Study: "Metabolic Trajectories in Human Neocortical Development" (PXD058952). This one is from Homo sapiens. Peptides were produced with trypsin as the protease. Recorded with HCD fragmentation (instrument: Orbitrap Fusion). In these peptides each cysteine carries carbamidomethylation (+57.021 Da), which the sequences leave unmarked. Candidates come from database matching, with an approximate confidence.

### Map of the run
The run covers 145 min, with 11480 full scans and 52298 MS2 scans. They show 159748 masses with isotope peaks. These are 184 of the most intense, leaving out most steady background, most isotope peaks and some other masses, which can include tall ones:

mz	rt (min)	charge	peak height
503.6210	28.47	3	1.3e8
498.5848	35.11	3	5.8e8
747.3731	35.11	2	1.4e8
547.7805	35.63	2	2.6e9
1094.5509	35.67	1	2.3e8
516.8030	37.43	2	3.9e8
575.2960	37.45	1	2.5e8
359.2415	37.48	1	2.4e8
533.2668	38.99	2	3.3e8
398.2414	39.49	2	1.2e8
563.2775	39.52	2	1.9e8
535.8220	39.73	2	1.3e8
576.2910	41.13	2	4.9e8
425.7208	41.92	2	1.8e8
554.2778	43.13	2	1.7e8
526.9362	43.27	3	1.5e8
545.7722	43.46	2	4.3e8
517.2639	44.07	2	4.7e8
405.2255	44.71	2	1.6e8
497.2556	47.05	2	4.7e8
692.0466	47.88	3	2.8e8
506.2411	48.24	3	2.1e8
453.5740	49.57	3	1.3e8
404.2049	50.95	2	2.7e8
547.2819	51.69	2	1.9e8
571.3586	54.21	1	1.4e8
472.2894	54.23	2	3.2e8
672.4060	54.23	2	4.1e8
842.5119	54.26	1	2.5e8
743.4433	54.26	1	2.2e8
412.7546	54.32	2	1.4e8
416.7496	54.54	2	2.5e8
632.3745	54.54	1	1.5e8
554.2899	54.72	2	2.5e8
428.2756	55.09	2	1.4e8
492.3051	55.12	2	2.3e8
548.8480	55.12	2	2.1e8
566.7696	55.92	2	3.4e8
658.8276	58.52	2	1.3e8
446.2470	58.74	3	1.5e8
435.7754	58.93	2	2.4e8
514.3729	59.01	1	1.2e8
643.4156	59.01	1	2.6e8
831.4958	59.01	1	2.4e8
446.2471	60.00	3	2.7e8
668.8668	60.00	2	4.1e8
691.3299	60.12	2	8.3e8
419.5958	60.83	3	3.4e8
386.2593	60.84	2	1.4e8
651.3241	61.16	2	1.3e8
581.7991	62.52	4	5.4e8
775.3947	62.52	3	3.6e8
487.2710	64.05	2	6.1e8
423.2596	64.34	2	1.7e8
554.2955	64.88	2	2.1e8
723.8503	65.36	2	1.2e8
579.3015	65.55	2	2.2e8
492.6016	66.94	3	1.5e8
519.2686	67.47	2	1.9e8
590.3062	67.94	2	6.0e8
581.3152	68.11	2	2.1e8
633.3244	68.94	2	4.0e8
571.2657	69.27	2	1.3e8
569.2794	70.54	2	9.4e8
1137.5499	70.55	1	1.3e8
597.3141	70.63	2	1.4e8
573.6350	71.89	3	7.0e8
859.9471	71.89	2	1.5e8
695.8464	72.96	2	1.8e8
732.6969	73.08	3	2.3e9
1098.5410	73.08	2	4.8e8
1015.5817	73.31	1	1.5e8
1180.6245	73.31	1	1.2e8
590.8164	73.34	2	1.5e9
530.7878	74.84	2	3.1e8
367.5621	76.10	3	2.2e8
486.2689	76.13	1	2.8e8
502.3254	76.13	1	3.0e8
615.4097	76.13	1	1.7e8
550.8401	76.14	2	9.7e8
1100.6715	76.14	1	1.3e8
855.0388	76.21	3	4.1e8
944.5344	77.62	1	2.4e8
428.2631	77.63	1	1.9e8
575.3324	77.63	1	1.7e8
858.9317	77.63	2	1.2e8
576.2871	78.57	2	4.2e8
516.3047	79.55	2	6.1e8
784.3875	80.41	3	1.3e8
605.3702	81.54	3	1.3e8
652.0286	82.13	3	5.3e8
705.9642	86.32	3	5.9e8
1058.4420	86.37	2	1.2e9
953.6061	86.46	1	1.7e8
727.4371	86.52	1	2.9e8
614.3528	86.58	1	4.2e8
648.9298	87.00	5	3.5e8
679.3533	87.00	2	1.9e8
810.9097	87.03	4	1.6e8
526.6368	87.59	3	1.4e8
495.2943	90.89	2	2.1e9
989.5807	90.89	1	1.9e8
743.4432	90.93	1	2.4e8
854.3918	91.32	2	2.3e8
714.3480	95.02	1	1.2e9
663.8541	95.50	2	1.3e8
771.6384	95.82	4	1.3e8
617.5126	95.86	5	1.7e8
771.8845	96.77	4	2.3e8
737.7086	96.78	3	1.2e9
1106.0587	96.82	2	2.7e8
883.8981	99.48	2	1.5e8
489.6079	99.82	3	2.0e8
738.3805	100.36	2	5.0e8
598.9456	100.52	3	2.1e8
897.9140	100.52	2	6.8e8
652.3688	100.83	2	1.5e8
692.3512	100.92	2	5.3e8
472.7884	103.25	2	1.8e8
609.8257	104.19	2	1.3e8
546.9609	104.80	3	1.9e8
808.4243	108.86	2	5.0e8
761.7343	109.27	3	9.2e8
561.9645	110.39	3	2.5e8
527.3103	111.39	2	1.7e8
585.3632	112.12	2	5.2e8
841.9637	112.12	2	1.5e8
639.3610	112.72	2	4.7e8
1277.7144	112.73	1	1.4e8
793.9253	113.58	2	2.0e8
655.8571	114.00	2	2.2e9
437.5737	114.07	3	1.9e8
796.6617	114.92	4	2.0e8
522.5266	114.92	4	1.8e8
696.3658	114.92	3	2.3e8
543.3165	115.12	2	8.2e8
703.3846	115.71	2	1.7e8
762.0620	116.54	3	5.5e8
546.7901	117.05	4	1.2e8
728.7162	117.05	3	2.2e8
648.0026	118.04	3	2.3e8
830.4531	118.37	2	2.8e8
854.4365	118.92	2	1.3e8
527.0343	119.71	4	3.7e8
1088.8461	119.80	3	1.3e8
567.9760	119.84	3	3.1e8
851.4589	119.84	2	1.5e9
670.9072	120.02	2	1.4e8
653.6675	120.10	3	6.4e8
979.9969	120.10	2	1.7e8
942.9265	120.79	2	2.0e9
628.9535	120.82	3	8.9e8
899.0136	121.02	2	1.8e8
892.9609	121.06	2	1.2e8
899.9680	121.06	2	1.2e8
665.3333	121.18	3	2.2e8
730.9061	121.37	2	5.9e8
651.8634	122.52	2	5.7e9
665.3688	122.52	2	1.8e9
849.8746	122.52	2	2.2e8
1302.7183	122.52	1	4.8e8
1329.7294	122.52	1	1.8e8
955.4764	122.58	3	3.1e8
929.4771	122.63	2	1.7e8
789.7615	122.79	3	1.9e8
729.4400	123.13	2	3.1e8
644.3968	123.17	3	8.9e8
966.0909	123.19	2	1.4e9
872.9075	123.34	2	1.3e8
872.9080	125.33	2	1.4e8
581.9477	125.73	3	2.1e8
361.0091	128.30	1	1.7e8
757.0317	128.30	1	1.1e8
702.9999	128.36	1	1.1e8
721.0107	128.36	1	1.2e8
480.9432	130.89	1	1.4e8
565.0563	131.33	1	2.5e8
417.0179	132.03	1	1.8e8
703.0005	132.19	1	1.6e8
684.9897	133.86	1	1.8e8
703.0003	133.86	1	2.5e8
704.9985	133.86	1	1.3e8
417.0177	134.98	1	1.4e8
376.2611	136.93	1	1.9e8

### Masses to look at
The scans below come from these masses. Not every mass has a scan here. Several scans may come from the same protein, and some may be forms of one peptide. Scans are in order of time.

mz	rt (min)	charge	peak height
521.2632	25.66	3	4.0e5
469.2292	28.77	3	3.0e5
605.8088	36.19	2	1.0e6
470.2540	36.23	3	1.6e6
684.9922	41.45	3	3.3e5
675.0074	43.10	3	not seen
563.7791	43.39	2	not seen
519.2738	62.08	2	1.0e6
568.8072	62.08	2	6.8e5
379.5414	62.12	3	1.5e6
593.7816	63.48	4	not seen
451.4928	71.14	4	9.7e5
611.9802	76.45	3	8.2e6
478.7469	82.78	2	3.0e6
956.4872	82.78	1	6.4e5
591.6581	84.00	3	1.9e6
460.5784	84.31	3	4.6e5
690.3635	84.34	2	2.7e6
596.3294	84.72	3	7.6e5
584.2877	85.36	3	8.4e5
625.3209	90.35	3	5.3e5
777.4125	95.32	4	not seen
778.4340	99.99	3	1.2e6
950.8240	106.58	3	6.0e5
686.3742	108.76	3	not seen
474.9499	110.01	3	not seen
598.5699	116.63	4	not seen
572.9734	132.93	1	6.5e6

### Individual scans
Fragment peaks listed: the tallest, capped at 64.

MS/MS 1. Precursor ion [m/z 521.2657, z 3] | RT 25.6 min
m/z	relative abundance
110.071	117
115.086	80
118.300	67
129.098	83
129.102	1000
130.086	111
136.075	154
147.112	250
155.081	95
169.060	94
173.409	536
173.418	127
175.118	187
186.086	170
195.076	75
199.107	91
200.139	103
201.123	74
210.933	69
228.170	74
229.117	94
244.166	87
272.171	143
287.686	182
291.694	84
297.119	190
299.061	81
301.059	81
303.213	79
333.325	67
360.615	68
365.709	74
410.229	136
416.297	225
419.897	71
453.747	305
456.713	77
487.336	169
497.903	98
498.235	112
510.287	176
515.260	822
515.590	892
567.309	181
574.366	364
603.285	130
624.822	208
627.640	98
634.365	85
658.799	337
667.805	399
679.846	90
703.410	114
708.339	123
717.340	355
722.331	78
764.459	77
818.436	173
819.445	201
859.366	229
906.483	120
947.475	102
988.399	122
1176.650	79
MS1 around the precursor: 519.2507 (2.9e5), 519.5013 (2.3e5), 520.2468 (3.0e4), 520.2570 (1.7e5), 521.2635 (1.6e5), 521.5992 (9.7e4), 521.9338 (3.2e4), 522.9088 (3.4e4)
Marked peaks:
175.12,y1
303.21,y2
416.30,y3
487.34,y4
574.37,y5
287.69,y5^2
703.41,y6
818.44,y7
947.48,y8
603.29,y10^2
667.81,y11^2
717.34,y12^2
228.17,b2
859.37,b7
988.40,b8
200.14,y3-NH3^2
658.80,y11-H2O^2
708.34,y12-H2O^2
515.26,precursor-H2O^3
515.59,precursor-NH3^3
201.12,VE-CO internal
229.12,VE internal
Possible identities:
1. KVEEEEDESALKR, 0.99
From: DNA replication licensing factor MCM6 (MCM6, Q14566)

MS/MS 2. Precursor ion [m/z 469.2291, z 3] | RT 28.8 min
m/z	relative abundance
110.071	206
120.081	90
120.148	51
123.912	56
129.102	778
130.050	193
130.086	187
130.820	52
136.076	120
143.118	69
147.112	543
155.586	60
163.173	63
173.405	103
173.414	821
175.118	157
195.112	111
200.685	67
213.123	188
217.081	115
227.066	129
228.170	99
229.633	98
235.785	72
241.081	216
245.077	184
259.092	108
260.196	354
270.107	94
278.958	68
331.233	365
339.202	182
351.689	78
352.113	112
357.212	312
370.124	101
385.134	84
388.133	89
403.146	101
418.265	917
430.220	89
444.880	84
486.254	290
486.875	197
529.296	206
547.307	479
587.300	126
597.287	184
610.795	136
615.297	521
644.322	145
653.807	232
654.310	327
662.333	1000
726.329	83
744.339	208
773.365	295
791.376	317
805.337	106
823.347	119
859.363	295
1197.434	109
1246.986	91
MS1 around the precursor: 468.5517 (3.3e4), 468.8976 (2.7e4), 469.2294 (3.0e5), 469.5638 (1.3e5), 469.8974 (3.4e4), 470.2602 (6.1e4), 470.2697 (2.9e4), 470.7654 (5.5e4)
Compared with scan 1, this peptide measures about 156.11 Da lighter. The peaks in common include scan 1's b2 and b7. Moved by the same mass: scan 1's y4 to 331.23 (y3 here), y5 to 418.27 (y4 here), y6 to 547.31 (y5 here), y7 to 662.33 (y6 here), y8 to 791.38 (y7 here).
Marked peaks:
147.11,y1
260.20,y2
331.23,y3
418.27,y4
547.31,y5
662.33,y6
791.38,y7
228.17,b2
357.21,b3
486.25,b4
615.30,b5
744.34,b6
859.36,b7
129.10,y1-H2O
130.09,y1-NH3
529.30,y5-H2O
644.32,y6-H2O
773.37,y7-H2O
339.20,b3-H2O
597.29,b5-H2O
726.33,b6-H2O
587.30,a5
217.08,ES internal
227.07,ED-H2O internal
241.08,EE-H2O internal
245.08,ED internal
259.09,EE internal
370.12,EEE-H2O internal
388.13,EEE internal
403.15,DESA internal
Possible identities:
1. KVEEEEDESALK, 0.99
From: DNA replication licensing factor MCM6 (MCM6, Q14566)

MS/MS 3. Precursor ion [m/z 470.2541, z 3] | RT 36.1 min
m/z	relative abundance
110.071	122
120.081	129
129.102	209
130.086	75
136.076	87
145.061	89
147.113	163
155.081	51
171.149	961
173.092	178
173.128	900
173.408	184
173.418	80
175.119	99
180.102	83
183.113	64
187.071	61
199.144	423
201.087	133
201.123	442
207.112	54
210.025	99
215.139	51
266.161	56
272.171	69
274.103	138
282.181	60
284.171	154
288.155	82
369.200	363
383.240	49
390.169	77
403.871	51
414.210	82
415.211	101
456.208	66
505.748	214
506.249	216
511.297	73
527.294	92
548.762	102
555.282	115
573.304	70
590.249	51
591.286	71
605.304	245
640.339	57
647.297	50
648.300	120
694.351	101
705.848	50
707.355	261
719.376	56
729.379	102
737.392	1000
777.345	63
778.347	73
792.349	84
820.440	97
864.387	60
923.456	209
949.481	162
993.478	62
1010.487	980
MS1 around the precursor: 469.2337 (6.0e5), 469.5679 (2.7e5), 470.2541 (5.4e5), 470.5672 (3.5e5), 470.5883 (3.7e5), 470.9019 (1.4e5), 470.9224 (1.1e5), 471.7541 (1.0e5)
Marked peaks:
147.11,y1
284.17,y2
383.24,y3
511.30,y4
640.34,y5
737.39,y6
369.20,y6^2
923.46,y8
1010.49,y9
505.75,y9^2
555.28,y10^2
199.14,b2
129.10,y1-H2O
130.09,y1-NH3
266.16,y2-H2O
719.38,y6-H2O
282.18,b3-H2O
171.15,a2
145.06,SG internal
173.13,VT-CO internal
183.11,VT-H2O internal
187.07,GE internal
201.12,VT internal
274.10,SGE internal
288.16,TVS internal
591.29,PEQVH internal
110.07,immonium H
506.25,y9^2 isotope
Possible identities:
1. VVTVSGEPEQVHK, 0.99
From: RNA-binding protein Nova-2 (NOVA2, Q9UNW9)

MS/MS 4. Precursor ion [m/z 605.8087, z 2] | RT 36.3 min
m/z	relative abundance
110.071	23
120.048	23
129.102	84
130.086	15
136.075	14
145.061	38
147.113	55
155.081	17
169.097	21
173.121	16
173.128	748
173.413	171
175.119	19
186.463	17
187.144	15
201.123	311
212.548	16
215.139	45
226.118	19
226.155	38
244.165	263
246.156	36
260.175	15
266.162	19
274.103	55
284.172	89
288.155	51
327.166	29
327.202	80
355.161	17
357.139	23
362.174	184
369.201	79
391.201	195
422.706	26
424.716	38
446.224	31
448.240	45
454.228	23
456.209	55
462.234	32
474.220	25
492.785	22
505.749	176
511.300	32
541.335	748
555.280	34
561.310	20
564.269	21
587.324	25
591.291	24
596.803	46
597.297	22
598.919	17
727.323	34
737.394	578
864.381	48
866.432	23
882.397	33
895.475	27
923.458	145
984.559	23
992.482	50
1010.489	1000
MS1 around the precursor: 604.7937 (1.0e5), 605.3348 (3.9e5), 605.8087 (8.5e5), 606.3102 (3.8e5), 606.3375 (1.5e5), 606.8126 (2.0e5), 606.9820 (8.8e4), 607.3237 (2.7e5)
Relative to scan 3, the neutral mass is about 198.14 Da lighter. The peaks in common include that scan's y2, y4, y6, y6^2, y8, y9, y9^2 and y10^2.
Marked peaks:
147.11,y1
284.17,y2
511.30,y4
737.39,y6
369.20,y6^2
866.43,y7
923.46,y8
462.23,y8^2
1010.49,y9
505.75,y9^2
555.28,y10^2
201.12,b2
288.16,b3
474.22,b5
129.10,y1-H2O
130.09,y1-NH3
266.16,y2-H2O
424.72,y7-H2O^2
992.48,y9-H2O
327.17,b4-H2O
456.21,b5-H2O
173.13,a2
446.22,a5
596.80,precursor-H2O^2
597.30,precursor-NH3^2
145.06,SG internal
274.10,SGE internal
355.16,PEQ internal
454.23,PEQV internal
591.29,PEQVH internal
110.07,immonium H
Possible identities:
1. TVSGEPEQVHK, 0.99
From: RNA-binding protein Nova-2 (NOVA2, Q9UNW9)

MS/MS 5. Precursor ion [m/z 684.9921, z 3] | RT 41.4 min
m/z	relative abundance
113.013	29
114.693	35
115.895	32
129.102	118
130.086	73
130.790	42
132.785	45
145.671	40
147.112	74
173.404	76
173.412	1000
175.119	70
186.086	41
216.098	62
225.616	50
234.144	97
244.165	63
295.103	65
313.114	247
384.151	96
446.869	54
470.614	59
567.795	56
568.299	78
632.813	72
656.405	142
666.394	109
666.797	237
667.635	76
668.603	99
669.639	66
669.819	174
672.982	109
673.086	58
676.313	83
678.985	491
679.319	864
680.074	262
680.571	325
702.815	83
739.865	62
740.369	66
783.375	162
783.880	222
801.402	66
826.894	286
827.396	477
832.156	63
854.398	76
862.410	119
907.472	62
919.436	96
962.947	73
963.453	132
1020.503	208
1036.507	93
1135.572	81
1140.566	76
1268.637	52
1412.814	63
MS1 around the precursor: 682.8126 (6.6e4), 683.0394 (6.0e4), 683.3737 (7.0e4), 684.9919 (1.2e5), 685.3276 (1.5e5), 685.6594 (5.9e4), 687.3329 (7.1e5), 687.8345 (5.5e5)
Marked peaks:
147.11,y1
234.14,y2
907.47,y8
1036.51,y9
1135.57,y10
568.30,y10^2
632.81,y11^2
739.87,y13^2
783.38,y14^2
826.89,y15^2
862.41,y16^2
919.44,y17^2
962.95,y18^2
216.10,b2
129.10,y1-H2O
130.09,y1-NH3
313.11,b3-NH3
384.15,b4-NH3
678.99,precursor-H2O^3
679.32,precursor-NH3^3
740.37,y13^2 isotope
783.88,y14^2 isotope
827.40,y15^2 isotope
963.45,y18^2 isotope
Possible identities:
1. QSNASSDVEVEEKETSVSK, 0.99
From: PC4 and SFRS1-interacting protein (PSIP1, O75475)

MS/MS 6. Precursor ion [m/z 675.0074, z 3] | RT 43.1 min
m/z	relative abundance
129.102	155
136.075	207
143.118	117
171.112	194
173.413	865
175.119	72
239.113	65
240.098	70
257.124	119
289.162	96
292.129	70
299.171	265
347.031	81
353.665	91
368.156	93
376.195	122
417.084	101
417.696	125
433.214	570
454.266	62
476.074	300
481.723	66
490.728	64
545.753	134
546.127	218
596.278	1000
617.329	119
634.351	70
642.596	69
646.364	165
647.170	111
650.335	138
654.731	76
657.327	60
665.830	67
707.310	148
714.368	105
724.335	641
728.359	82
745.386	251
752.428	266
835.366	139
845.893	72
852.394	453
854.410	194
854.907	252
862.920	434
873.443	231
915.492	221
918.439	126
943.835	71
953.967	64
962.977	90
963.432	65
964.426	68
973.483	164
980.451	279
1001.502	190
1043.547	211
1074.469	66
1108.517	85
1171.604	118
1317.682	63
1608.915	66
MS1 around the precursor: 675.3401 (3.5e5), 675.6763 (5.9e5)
Marked peaks:
175.12,y1
289.16,y3
376.20,y4
433.21,y5
596.28,y6
724.34,y7
852.39,y8
980.45,y9
490.73,y9^2
1108.52,y10
862.92,y15^2
171.11,b2
299.17,b3
752.43,b7
915.49,b8
1043.55,b9
1171.60,b10
650.34,b11^2
714.37,b12^2
707.31,y7-NH3
353.67,y7-H2O^2
835.37,y8-NH3
417.70,y8-H2O^2
963.43,y9-NH3
481.72,y9-H2O^2
545.75,y10-H2O^2
854.41,y15-NH3^2
918.44,y16-NH3^2
143.12,a2
257.12,QQ internal
292.13,YQ internal
454.27,PKEV internal
617.33,PKEVY internal
745.39,PKEVYQ internal
136.08,immonium Y
854.91,y15-NH3^2 isotope
Possible identities:
1. VAQPKEVYQQQQYGSGGR, 0.99
From: Heterogeneous nuclear ribonucleoprotein A/B (HNRNPAB, Q99729)

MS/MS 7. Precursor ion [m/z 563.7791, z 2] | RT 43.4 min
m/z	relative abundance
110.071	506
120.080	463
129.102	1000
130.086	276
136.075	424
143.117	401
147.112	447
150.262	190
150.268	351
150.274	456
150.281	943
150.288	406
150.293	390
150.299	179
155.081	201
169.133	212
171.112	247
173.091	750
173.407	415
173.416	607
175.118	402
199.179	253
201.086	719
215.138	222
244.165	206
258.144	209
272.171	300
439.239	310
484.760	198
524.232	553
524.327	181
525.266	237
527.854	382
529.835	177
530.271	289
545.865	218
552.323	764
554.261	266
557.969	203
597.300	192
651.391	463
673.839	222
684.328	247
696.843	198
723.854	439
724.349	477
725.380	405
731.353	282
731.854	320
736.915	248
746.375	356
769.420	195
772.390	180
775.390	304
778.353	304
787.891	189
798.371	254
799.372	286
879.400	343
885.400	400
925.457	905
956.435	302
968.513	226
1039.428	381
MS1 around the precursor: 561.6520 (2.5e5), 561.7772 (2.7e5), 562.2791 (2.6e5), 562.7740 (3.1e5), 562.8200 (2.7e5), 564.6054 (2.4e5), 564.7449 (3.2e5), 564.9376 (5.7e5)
Marked peaks:
175.12,y1
597.30,y5
684.33,y6
798.37,y7
885.40,y8
956.44,y9
171.11,b2
143.12,a2
120.08,immonium F
Possible identities:
1. GLASNSTFSSR, 0.90
From: Ankyrin-3 (ANK3, Q12955)
Further peaks fit a co-eluting peptide: RGPQLVCTGSDDGTVK, 3+, precursor 563.95. Ions: y1 147.11, b4 439.24, b5 552.32, b6 651.39, y8 778.35, y9 879.40, y10 1039.43

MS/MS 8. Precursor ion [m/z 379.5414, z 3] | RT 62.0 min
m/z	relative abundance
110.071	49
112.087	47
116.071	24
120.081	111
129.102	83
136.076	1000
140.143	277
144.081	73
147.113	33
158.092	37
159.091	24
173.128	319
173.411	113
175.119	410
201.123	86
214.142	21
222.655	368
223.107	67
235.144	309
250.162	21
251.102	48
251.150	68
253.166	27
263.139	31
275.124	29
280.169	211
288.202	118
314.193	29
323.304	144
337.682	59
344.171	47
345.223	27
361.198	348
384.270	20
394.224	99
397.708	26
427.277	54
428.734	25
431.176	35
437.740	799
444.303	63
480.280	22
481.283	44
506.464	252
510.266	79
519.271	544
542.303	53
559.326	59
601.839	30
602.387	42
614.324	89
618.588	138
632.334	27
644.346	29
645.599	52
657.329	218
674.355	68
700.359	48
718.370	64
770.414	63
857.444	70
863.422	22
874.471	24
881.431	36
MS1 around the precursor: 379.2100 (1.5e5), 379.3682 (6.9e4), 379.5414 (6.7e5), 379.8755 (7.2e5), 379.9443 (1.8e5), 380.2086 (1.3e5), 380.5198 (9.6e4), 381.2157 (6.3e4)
Marked peaks:
175.12,y1
444.30,y3
222.66,y3^2
559.33,y4
280.17,y4^2
674.36,y5
337.68,y5^2
394.22,y6^2
874.47,y7
437.74,y7^2
519.27,y8^2
263.14,b2
158.09,y1-NH3
314.19,y2-NH3
427.28,y3-NH3
214.14,y3-NH3^2
542.30,y4-NH3
657.33,y5-NH3
770.41,y6-NH3
857.44,y7-NH3
428.73,y7-H2O^2
510.27,y8-H2O^2
235.14,a2
173.13,SL-CO internal
201.12,SL internal
223.11,YS-CO internal
251.10,YS internal
431.18,SLDD internal
112.09,immonium R-NH3
136.08,immonium Y
Possible identities:
1. VYSLDDIRR, 0.99
From: DNA replication licensing factor MCM6 (MCM6, Q14566)

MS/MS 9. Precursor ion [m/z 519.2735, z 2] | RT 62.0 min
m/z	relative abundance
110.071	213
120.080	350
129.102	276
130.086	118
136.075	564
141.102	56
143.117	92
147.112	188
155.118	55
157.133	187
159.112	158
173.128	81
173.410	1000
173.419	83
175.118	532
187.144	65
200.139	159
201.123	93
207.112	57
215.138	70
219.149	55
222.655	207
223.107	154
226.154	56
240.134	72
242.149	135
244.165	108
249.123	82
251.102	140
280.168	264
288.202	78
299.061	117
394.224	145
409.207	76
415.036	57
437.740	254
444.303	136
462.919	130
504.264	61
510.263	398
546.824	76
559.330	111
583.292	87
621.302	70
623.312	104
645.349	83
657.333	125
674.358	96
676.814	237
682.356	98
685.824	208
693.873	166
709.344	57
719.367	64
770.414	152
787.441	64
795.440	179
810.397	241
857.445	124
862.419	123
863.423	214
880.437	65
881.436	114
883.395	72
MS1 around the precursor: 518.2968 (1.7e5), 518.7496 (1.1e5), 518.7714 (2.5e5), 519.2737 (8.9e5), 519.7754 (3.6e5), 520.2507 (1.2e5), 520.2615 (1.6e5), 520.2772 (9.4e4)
Compared with scan 8, this peptide measures about 99.07 Da lighter. Shared peaks include that scan's y1, y3, y4, y4^2, y5, y6^2 and y7^2.
Marked peaks:
175.12,y1
444.30,y3
559.33,y4
280.17,y4^2
674.36,y5
787.44,y6
394.22,y6^2
437.74,y7^2
251.10,b2
863.42,b7
657.33,y5-NH3
770.41,y6-NH3
857.45,y7-NH3
223.11,a2
510.26,precursor-H2O^2
136.08,immonium Y
Possible identities:
1. YSLDDIRR, 0.99
From: DNA replication licensing factor MCM6 (MCM6, Q14566)

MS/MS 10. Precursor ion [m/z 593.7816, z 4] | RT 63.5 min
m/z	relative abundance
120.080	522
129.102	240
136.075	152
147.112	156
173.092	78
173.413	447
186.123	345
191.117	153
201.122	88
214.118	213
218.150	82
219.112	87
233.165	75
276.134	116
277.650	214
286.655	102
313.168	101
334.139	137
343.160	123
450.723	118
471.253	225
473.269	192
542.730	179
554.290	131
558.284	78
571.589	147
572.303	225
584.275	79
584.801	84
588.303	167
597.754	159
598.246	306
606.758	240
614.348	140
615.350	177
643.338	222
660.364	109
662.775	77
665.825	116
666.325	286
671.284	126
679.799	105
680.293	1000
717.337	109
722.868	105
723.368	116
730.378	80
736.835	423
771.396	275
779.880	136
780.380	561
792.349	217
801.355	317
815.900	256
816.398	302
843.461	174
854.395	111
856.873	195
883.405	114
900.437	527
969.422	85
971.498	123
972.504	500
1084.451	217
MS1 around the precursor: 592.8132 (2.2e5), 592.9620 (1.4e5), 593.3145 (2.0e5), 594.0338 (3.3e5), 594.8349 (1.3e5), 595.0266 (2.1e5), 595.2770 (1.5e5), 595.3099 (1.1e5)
Marked peaks:
147.11,y1
218.15,y2
473.27,y5
588.30,y6
717.34,y7
854.40,y8
969.42,y9
1084.45,y10
542.73,y10^2
606.76,y11^2
680.29,y12^2
736.84,y13^2
801.36,y14^2
471.25,b4
572.30,b5
286.66,b5^2
643.34,b6
771.40,b7
900.44,b8
450.72,b8^2
129.10,y1-H2O
201.12,y2-NH3
597.75,y11-H2O^2
598.25,y11-NH3^2
671.28,y12-H2O^2
792.35,y14-H2O^2
856.87,y15-NH3^2
554.29,b5-H2O
277.65,b5-H2O^2
313.17,b6-H2O^2
883.41,b8-NH3
173.09,TA internal
276.13,FQ internal
343.16,DQV internal
120.08,immonium F
Possible identities:
1. KDQVTAQEIFQDN[+0.9840]HEDGPTAK, 0.99
From: X-ray repair cross-complementing protein 5 (XRCC5, P13010)

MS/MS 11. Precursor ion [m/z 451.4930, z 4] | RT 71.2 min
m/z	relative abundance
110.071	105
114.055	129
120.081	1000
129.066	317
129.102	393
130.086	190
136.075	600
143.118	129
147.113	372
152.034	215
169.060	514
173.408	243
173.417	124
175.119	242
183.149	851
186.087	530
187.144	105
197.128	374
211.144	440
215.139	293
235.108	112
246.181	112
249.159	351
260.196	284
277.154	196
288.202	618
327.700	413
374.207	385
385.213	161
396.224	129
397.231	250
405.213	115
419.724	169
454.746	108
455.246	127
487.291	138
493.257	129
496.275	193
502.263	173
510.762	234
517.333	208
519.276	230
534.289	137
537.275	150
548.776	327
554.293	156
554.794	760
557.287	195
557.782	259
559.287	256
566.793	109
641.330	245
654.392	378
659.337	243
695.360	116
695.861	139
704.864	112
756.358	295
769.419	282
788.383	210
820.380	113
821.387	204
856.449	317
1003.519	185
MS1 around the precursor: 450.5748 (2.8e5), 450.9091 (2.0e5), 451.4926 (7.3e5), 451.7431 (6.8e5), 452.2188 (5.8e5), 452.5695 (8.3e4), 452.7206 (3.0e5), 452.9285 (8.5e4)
Marked peaks:
147.11,y1
260.20,y2
517.33,y4
654.39,y5
327.70,y5^2
769.42,y6
385.21,y6^2
856.45,y7
1003.52,y8
502.26,y8^2
186.09,b2
396.22,b4
559.29,b5
129.10,y1-H2O
130.09,y1-NH3
419.72,y7-H2O^2
493.26,y8-H2O^2
557.29,y9-H2O^2
557.78,y9-NH3^2
695.36,y11-H2O^2
169.06,b2-NH3
183.15,PI-CO internal
211.14,PI internal
235.11,FS internal
249.16,IY-CO internal
277.15,IY internal
374.21,PIY internal
405.21,YIQ internal
487.29,PIYI internal
110.07,immonium H
120.08,immonium F
136.08,immonium Y
695.86,y11-H2O^2 isotope
Possible identities:
1. GQPIYIQFSN[+0.9840]HKELK, 0.99
From: Polypyrimidine tract-binding protein 1 (PTBP1, P26599)

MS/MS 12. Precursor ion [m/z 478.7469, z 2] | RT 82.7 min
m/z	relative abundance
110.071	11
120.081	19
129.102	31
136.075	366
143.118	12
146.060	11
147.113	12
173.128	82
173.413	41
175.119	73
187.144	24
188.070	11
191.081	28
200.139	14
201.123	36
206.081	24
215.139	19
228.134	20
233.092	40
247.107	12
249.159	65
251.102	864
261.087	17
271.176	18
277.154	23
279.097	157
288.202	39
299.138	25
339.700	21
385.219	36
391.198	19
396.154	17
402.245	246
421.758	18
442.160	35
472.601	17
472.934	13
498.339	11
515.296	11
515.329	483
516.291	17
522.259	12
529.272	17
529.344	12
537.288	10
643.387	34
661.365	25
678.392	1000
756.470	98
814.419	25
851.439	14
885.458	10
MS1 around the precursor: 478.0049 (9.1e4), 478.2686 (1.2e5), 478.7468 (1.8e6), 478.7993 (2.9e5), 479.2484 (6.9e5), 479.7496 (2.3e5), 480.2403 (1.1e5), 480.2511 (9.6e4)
Marked peaks:
175.12,y1
288.20,y2
402.25,y3
515.33,y4
678.39,y5
339.70,y5^2
279.10,b2
442.16,b3
271.18,y2-NH3
385.22,y3-NH3
661.37,y5-NH3
261.09,b2-H2O
251.10,a2
200.14,IN-CO internal
228.13,IN internal
249.16,YI-CO internal
277.15,YI internal
391.20,YIN internal
136.08,immonium Y
Possible identities:
1. DYYINIR, 0.99
From: ATP-dependent RNA helicase DHX15 (DHX15, O43143)

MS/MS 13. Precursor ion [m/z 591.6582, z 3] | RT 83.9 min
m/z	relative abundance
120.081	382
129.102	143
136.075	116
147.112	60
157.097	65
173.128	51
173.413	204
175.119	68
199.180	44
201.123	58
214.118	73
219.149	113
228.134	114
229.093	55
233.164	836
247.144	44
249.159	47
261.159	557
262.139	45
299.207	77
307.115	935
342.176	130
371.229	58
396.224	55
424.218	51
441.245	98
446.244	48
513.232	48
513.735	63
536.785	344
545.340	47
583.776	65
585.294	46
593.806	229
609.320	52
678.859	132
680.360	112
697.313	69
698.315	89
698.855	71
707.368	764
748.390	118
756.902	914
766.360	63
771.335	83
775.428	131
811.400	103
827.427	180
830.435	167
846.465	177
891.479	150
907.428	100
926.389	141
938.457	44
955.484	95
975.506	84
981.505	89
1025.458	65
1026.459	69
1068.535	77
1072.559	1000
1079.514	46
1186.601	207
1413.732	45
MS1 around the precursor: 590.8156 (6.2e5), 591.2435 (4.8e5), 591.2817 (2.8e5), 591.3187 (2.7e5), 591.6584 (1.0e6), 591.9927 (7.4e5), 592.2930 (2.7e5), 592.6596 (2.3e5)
Marked peaks:
175.12,y1
545.34,y4
775.43,y6
846.47,y7
975.51,y8
1072.56,y9
536.79,y9^2
1186.60,y10
593.81,y10^2
678.86,y12^2
1413.73,y13
707.37,y13^2
756.90,y14^2
830.44,y15^2
261.16,b2
585.29,y10-NH3^2
698.86,y13-NH3^2
748.39,y14-NH3^2
981.51,b10-NH3
233.16,a2
129.10,VG-CO internal
157.10,VG internal
214.12,VGG internal
219.15,FV-CO internal
228.13,LN internal
247.14,FV internal
342.18,GGLN internal
371.23,EKI internal
120.08,immonium F
Possible identities:
1. IFVGGLNPEATEEKIR, 0.99
From: a variant or close relative of Heterogeneous nuclear ribonucleoprotein A/B (HNRNPAB, Q99729)

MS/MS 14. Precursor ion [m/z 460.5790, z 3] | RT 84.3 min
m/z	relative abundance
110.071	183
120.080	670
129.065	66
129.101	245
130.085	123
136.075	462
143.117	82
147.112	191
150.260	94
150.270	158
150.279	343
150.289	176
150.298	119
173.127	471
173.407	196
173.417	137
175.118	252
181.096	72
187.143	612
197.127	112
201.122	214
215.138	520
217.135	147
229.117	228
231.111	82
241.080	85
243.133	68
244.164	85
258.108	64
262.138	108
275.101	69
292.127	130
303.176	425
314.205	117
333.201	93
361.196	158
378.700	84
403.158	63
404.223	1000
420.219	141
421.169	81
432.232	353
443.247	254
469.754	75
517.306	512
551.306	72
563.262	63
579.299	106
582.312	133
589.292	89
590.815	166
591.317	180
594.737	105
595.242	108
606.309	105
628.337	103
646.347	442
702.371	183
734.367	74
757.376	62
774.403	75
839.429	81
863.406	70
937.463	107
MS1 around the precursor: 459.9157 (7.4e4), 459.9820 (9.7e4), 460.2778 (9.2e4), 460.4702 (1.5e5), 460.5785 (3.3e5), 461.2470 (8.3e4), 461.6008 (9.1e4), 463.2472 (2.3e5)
Marked peaks:
175.12,y1
303.18,y3
404.22,y4
517.31,y5
646.35,y6
774.40,y7
937.46,y8
215.14,b2
314.21,b3
443.25,b4
606.31,b5
734.37,b6
863.41,b7
628.34,y6-H2O
757.38,y7-NH3
378.70,y7-H2O^2
197.13,b2-H2O
187.14,a2
129.07,GA internal
201.12,VE-CO internal
229.12,VE internal
243.13,EL internal
258.11,QE internal
292.13,YQ internal
403.16,EYQ-H2O internal
421.17,EYQ internal
136.08,immonium Y
Possible identities:
1. TLVEYQELTGAR, 0.99
From: RNA-binding protein Nova-2 (NOVA2, Q9UNW9) (or a close relative)

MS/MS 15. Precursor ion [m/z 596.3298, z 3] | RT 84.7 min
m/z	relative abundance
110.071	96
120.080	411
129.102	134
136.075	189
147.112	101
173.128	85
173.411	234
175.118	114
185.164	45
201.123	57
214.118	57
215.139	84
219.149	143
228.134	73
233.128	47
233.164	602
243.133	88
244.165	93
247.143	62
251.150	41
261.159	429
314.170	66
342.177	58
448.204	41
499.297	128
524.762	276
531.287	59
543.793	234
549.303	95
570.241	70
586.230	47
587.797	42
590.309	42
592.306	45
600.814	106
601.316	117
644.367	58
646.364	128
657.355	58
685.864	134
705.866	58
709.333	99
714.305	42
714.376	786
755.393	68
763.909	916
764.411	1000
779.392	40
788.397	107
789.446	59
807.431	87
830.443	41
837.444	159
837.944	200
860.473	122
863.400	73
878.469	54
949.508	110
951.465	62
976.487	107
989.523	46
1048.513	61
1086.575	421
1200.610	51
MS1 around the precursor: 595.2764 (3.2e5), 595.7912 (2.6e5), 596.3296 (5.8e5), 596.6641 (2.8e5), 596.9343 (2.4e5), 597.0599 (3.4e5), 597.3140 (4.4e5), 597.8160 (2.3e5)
Relative to scan 13, the neutral mass is about 14.01 Da heavier. The peaks in common include scan 13's b2 and y1. Moved by the same mass, divided by the ion's charge: scan 13's y6 to 789.45, y7 to 860.47, y8 to 989.52, y9 to 1086.58, y9^2 to 543.79.
Marked peaks:
175.12,y1
789.45,y6
860.47,y7
989.52,y8
1086.58,y9
543.79,y9^2
1200.61,y10
600.81,y10^2
657.36,y11^2
685.86,y12^2
714.38,y13^2
763.91,y14^2
837.44,y15^2
261.16,b2
705.87,y13-NH3^2
755.39,y14-NH3^2
233.16,a2
214.12,VGG internal
219.15,FV-CO internal
228.13,LN internal
247.14,FV internal
342.18,GGLN internal
120.08,immonium F
601.32,y10^2 isotope
764.41,y14^2 isotope
837.94,y15^2 isotope
Possible identities:
1. IFVGGLNPEATEEK[+14.0157]IR, 0.65
2. IFVGGLNPEATEE[+14.0157]KIR, 0.10
3. IFVGGLNPEATE[+14.0157]EKIR, 0.10
From: a variant or close relative of Heterogeneous nuclear ribonucleoprotein A/B (HNRNPAB, Q99729)

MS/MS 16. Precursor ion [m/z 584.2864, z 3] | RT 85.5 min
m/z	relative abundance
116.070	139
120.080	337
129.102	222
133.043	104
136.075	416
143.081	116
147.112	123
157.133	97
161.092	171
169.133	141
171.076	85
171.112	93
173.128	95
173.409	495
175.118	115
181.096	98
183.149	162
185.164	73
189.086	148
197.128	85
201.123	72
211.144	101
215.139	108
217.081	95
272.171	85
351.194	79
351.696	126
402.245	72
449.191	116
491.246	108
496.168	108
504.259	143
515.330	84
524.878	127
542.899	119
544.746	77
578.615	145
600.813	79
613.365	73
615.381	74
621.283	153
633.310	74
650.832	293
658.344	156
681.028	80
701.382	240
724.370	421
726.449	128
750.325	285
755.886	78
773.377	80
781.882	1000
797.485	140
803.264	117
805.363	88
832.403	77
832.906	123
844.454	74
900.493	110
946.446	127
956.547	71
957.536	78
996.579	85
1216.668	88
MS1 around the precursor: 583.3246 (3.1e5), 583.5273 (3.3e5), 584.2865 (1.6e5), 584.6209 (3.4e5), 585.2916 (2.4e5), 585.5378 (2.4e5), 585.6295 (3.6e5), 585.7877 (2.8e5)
Against scan 12, this peptide measures about 794.36 Da heavier. Shared peaks include scan 12's y1, y3 and y4.
Marked peaks:
175.12,y1
402.25,y3
515.33,y4
650.83,y10^2
724.37,y11^2
781.88,y12^2
832.40,y13^2
189.09,b2
773.38,y12-NH3^2
171.08,b2-H2O
161.09,a2
120.08,immonium F
136.08,immonium Y
832.91,y13^2 isotope
Possible identities:
1. STDFTSRDYYINIR, 0.99
From: ATP-dependent RNA helicase DHX15 (DHX15, O43143)

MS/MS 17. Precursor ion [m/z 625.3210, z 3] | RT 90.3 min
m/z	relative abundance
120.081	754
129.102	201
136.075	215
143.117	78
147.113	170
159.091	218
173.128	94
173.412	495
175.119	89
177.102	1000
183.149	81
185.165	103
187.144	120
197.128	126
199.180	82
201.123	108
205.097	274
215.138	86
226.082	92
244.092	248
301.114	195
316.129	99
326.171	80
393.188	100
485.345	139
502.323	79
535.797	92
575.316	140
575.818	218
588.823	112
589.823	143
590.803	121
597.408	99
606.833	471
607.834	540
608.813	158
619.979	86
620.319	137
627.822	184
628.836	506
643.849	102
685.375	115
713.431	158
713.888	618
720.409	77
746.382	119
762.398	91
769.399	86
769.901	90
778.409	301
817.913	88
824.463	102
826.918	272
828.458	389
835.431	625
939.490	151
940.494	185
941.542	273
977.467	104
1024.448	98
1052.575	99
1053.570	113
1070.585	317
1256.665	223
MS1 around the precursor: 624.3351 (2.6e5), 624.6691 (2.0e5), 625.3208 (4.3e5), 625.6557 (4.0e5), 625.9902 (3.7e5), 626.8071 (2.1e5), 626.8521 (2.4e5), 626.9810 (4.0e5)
Marked peaks:
147.11,y1
485.35,y4
713.43,y6
828.46,y7
941.54,y8
1070.59,y9
535.80,y9^2
1256.67,y10
628.84,y10^2
685.38,y11^2
713.89,y12^2
778.41,y13^2
835.43,y14^2
205.10,b2
129.10,y1-H2O
1052.58,y9-H2O
620.32,y10-NH3^2
769.40,y13-H2O^2
769.90,y13-NH3^2
826.92,y14-NH3^2
177.10,a2
226.08,NE-H2O internal
244.09,NE internal
301.11,NEG internal
316.13,WE internal
120.08,immonium F
159.09,immonium W
1053.57,y9-H2O isotope
Possible identities:
1. GFNEGLWEIDNNPK[+14.0157]VK, 0.85
From: PC4 and SFRS1-interacting protein (PSIP1, O75475)

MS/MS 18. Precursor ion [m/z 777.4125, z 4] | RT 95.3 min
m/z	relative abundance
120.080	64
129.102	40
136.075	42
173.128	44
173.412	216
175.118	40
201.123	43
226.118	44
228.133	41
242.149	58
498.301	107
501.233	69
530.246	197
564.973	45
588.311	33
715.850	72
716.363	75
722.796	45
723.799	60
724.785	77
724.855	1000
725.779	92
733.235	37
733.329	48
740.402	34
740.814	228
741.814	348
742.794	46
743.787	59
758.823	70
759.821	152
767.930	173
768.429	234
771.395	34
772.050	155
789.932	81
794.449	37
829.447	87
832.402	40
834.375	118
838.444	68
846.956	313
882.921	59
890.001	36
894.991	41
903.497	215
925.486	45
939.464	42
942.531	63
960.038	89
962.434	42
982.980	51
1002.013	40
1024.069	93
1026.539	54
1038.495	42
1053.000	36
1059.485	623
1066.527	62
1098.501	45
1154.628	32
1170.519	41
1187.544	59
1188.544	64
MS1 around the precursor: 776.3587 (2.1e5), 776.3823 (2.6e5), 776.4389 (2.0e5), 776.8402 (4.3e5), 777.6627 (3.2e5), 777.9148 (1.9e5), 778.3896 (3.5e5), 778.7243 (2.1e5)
Marked peaks:
175.12,y1
733.33,y6
834.38,y7
962.43,y8
1059.49,y9
530.25,y9^2
1187.54,y10
771.40,y20^3
498.30,b4
794.45,b7
925.49,b8
1026.54,b9
1154.63,b10
740.40,b13^2
789.93,b14^2
846.96,b15^2
564.97,b15^3
903.50,b16^2
960.04,b17^2
1024.07,b18^2
1170.52,y10-NH3
120.08,b2-NH3^2
838.44,b15-NH3^2
894.99,b16-NH3^2
1188.54,y10 isotope
Possible identities:
1. VREIPQAMTKPEVVNILQPQTTMNPDR at M+1, 0.99
From: RNA-binding protein Nova-2 (NOVA2, Q9UNW9)

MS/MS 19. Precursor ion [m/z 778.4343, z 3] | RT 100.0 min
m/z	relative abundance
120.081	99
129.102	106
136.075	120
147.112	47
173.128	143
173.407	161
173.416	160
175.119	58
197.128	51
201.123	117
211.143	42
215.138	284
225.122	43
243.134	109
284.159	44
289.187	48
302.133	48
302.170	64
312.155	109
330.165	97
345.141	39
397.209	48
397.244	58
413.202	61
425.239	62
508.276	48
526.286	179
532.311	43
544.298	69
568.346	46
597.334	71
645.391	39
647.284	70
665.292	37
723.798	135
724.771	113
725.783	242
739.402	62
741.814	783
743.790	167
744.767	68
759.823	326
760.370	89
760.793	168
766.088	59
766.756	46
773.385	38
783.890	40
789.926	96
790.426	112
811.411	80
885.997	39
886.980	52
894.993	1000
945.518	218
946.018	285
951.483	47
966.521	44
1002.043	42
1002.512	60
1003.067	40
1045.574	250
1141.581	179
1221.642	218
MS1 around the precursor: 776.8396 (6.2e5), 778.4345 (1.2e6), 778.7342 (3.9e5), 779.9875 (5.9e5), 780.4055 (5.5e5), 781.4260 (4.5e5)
Marked peaks: no ion series assigned
Possible identities: no confident match

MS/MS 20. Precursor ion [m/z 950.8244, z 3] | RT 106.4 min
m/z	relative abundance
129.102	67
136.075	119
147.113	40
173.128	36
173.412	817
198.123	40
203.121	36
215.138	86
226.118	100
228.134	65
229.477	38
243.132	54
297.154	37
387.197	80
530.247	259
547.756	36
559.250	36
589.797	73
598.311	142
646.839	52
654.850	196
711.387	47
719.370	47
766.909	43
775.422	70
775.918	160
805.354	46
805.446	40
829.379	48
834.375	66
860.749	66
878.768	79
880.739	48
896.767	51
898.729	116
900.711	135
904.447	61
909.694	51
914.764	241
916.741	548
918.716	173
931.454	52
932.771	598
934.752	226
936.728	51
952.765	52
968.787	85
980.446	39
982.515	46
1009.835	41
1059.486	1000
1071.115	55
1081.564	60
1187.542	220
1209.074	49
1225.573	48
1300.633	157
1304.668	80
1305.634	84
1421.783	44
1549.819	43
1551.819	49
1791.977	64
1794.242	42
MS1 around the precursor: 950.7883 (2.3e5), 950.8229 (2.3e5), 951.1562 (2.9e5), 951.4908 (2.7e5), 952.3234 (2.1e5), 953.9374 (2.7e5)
Marked peaks:
387.20,y3
834.38,y7
1059.49,y9
530.25,y9^2
1187.54,y10
1300.63,y11
1304.67,y23^2
243.13,b2
719.37,b13^2
775.92,b14^2
1791.98,b16
766.91,b14-H2O^2
215.14,a2
297.15,PQA internal
559.25,PQTTM internal
Possible identities:
1. EIPQAMTKPEVVNILQPQTTMNPDR, 0.90
From: RNA-binding protein Nova-2 (NOVA2, Q9UNW9)

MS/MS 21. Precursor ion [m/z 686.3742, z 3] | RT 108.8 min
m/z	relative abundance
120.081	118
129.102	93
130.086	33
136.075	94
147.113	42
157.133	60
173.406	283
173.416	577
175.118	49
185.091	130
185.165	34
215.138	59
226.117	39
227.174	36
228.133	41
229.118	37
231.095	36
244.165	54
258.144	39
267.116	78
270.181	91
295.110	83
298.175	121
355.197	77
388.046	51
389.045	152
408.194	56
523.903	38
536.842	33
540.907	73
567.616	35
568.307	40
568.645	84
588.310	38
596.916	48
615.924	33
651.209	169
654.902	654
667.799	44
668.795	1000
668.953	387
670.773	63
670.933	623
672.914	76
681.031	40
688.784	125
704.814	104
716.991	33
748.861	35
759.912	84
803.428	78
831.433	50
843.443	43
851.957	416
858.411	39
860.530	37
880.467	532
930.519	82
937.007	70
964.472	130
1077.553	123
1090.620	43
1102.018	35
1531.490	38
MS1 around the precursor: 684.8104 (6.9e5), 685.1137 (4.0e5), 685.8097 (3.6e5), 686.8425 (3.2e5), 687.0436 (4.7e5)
Marked peaks:
147.11,y1
244.17,y2
860.53,y7
1090.62,y9
759.91,y13^2
803.43,y14^2
851.96,y15^2
880.47,y16^2
937.01,y17^2
185.09,b2
298.18,b3
355.20,b4
129.10,y1-H2O
130.09,y1-NH3
843.44,y15-NH3^2
270.18,a3
136.08,immonium Y
Possible identities:
1. [+42.0106]-AALGPSSQNVTEYVVRVPK, 0.99
From: General transcription factor IIF subunit 1 (GTF2F1, P35269)

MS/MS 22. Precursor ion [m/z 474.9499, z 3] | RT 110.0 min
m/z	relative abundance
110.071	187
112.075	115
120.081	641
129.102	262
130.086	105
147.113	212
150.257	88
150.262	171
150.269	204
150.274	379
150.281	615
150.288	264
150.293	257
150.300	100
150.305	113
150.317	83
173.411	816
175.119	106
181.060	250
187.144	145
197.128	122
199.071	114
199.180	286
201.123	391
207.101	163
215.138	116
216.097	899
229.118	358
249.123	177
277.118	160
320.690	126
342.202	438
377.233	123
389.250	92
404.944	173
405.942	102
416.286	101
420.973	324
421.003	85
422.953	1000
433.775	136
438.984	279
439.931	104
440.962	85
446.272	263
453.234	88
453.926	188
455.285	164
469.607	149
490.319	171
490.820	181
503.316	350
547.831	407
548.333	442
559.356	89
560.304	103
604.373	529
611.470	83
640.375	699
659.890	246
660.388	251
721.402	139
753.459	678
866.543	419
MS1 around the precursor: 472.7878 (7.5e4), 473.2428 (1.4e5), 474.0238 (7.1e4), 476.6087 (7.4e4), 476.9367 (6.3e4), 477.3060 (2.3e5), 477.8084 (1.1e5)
Marked peaks:
147.11,y1
416.29,y3
503.32,y4
640.38,y5
320.69,y5^2
753.46,y6
377.23,y6^2
866.54,y7
433.78,y7^2
490.32,y8^2
547.83,y9^2
604.37,y10^2
216.10,b2
129.10,y1-H2O
130.09,y1-NH3
659.89,y11-NH3^2
199.07,b2-NH3
342.20,LDI internal
455.29,LDII internal
110.07,immonium H
490.82,y8^2 isotope
548.33,y9^2 isotope
660.39,y11-NH3^2 isotope
Possible identities:
1. SQLDIIIHSLK[+27.9949]K, 0.85
From: X-ray repair cross-complementing protein 5 (XRCC5, P13010)

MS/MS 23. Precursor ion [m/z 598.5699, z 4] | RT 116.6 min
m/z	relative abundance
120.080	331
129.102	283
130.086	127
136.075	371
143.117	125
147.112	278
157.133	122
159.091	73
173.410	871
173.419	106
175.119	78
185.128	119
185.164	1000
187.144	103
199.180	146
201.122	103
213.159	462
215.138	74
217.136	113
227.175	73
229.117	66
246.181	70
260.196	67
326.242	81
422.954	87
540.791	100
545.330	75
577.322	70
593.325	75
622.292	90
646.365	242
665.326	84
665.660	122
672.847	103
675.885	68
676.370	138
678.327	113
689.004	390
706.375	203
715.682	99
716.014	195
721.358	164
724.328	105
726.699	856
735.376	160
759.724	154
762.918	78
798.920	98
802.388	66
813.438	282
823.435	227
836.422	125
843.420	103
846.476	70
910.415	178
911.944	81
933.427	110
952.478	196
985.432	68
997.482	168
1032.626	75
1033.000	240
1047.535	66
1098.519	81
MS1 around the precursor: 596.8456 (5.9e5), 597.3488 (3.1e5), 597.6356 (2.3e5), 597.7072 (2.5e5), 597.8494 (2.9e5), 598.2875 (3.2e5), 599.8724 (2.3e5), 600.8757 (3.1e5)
Marked peaks:
147.11,y1
246.18,y2
545.33,y5
676.37,y6
823.44,y7
952.48,y8
540.79,y9^2
843.42,y14^2
911.94,y15^2
997.48,y17^2
665.33,y17^3
1033.00,y18^2
689.00,y18^3
726.70,y19^3
759.72,y20^3
213.16,b2
326.24,b3
129.10,y1-H2O
130.09,y1-NH3
185.16,a2
157.13,IA-CO internal
185.13,IA internal
187.14,LT-CO internal
201.12,DL-CO internal
215.14,LT internal
229.12,DL internal
120.08,immonium F
665.66,y17^3 isotope
Possible identities:
1. IVIAGNHELTFDKEFMADLVK at M+1, 0.99
From: Metallophosphoesterase MPPED2 (MPPED2, Q15777)

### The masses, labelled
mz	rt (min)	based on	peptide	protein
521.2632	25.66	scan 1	KVEEEEDESALKR	MCM6
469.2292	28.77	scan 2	KVEEEEDESALK	MCM6
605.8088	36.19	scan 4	TVSGEPEQVHK	NOVA2
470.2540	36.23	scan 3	VVTVSGEPEQVHK	NOVA2
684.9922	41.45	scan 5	QSNASSDVEVEEKETSVSK	PSIP1
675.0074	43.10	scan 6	VAQPKEVYQQQQYGSGGR	HNRNPAB
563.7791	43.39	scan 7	GLASNSTFSSR	ANK3
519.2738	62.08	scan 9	YSLDDIRR	MCM6
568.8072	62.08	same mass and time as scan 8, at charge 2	VYSLDDIRR	MCM6
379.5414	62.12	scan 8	VYSLDDIRR	MCM6
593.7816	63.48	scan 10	KDQVTAQEIFQDN[+0.9840]HEDGPTAK	XRCC5
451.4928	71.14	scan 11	GQPIYIQFSN[+0.9840]HKELK	PTBP1
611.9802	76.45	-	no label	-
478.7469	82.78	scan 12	DYYINIR	DHX15
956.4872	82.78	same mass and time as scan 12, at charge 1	DYYINIR	DHX15
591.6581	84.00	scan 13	IFVGGLNPEATEEKIR	a variant or close relative of HNRNPAB
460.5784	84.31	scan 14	TLVEYQELTGAR	NOVA2 (or a close relative)
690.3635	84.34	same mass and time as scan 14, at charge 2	TLVEYQELTGAR	NOVA2 (or a close relative)
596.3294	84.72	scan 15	IFVGGLNPEATEEK[+14.0157]IR (site uncertain)	a variant or close relative of HNRNPAB
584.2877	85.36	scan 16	STDFTSRDYYINIR	DHX15
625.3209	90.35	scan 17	GFNEGLWEIDNNPK[+14.0157]VK	PSIP1
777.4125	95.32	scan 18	VREIPQAMTKPEVVNILQPQTTMNPDR at M+1	NOVA2
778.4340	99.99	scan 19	no label	-
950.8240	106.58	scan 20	EIPQAMTKPEVVNILQPQTTMNPDR	NOVA2
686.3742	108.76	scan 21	[+42.0106]-AALGPSSQNVTEYVVRVPK	GTF2F1
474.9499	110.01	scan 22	SQLDIIIHSLK[+27.9949]K	XRCC5
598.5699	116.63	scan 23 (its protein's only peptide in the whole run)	IVIAGNHELTFDKEFMADLVK at M+1	MPPED2 (rests on one peptide)
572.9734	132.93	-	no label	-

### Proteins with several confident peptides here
- Scans 1, 2, 8 and 9: 4 peptides of DNA replication licensing factor MCM6 (MCM6, Q14566). These scans cover residues 566-574 and 733-745 of its 821 residues.
- Scans 3, 4, 14, 18 and 20: 5 peptides of RNA-binding protein Nova-2 (NOVA2, Q9UNW9). These scans cover residues 103-129, 179-191 and 428-439 of its 492 residues. 1 of the peptides could also come from a close relative.
- Scans 5 and 17: 2 peptides of PC4 and SFRS1-interacting protein (PSIP1, O75475). These scans cover residues 76-91 and 101-119 of its 530 residues.
- Scans 6, 13 and 15: 2 peptides of Heterogeneous nuclear ribonucleoprotein A/B (HNRNPAB, Q99729) or of its close relatives.
- Scans 10 and 22: 2 peptides of X-ray repair cross-complementing protein 5 (XRCC5, P13010). These scans cover residues 145-156 and 545-565 of its 732 residues.
- Scans 12 and 16: 2 peptides of ATP-dependent RNA helicase DHX15 (DHX15, O43143). These scans cover residues 677-690 of its 795 residues.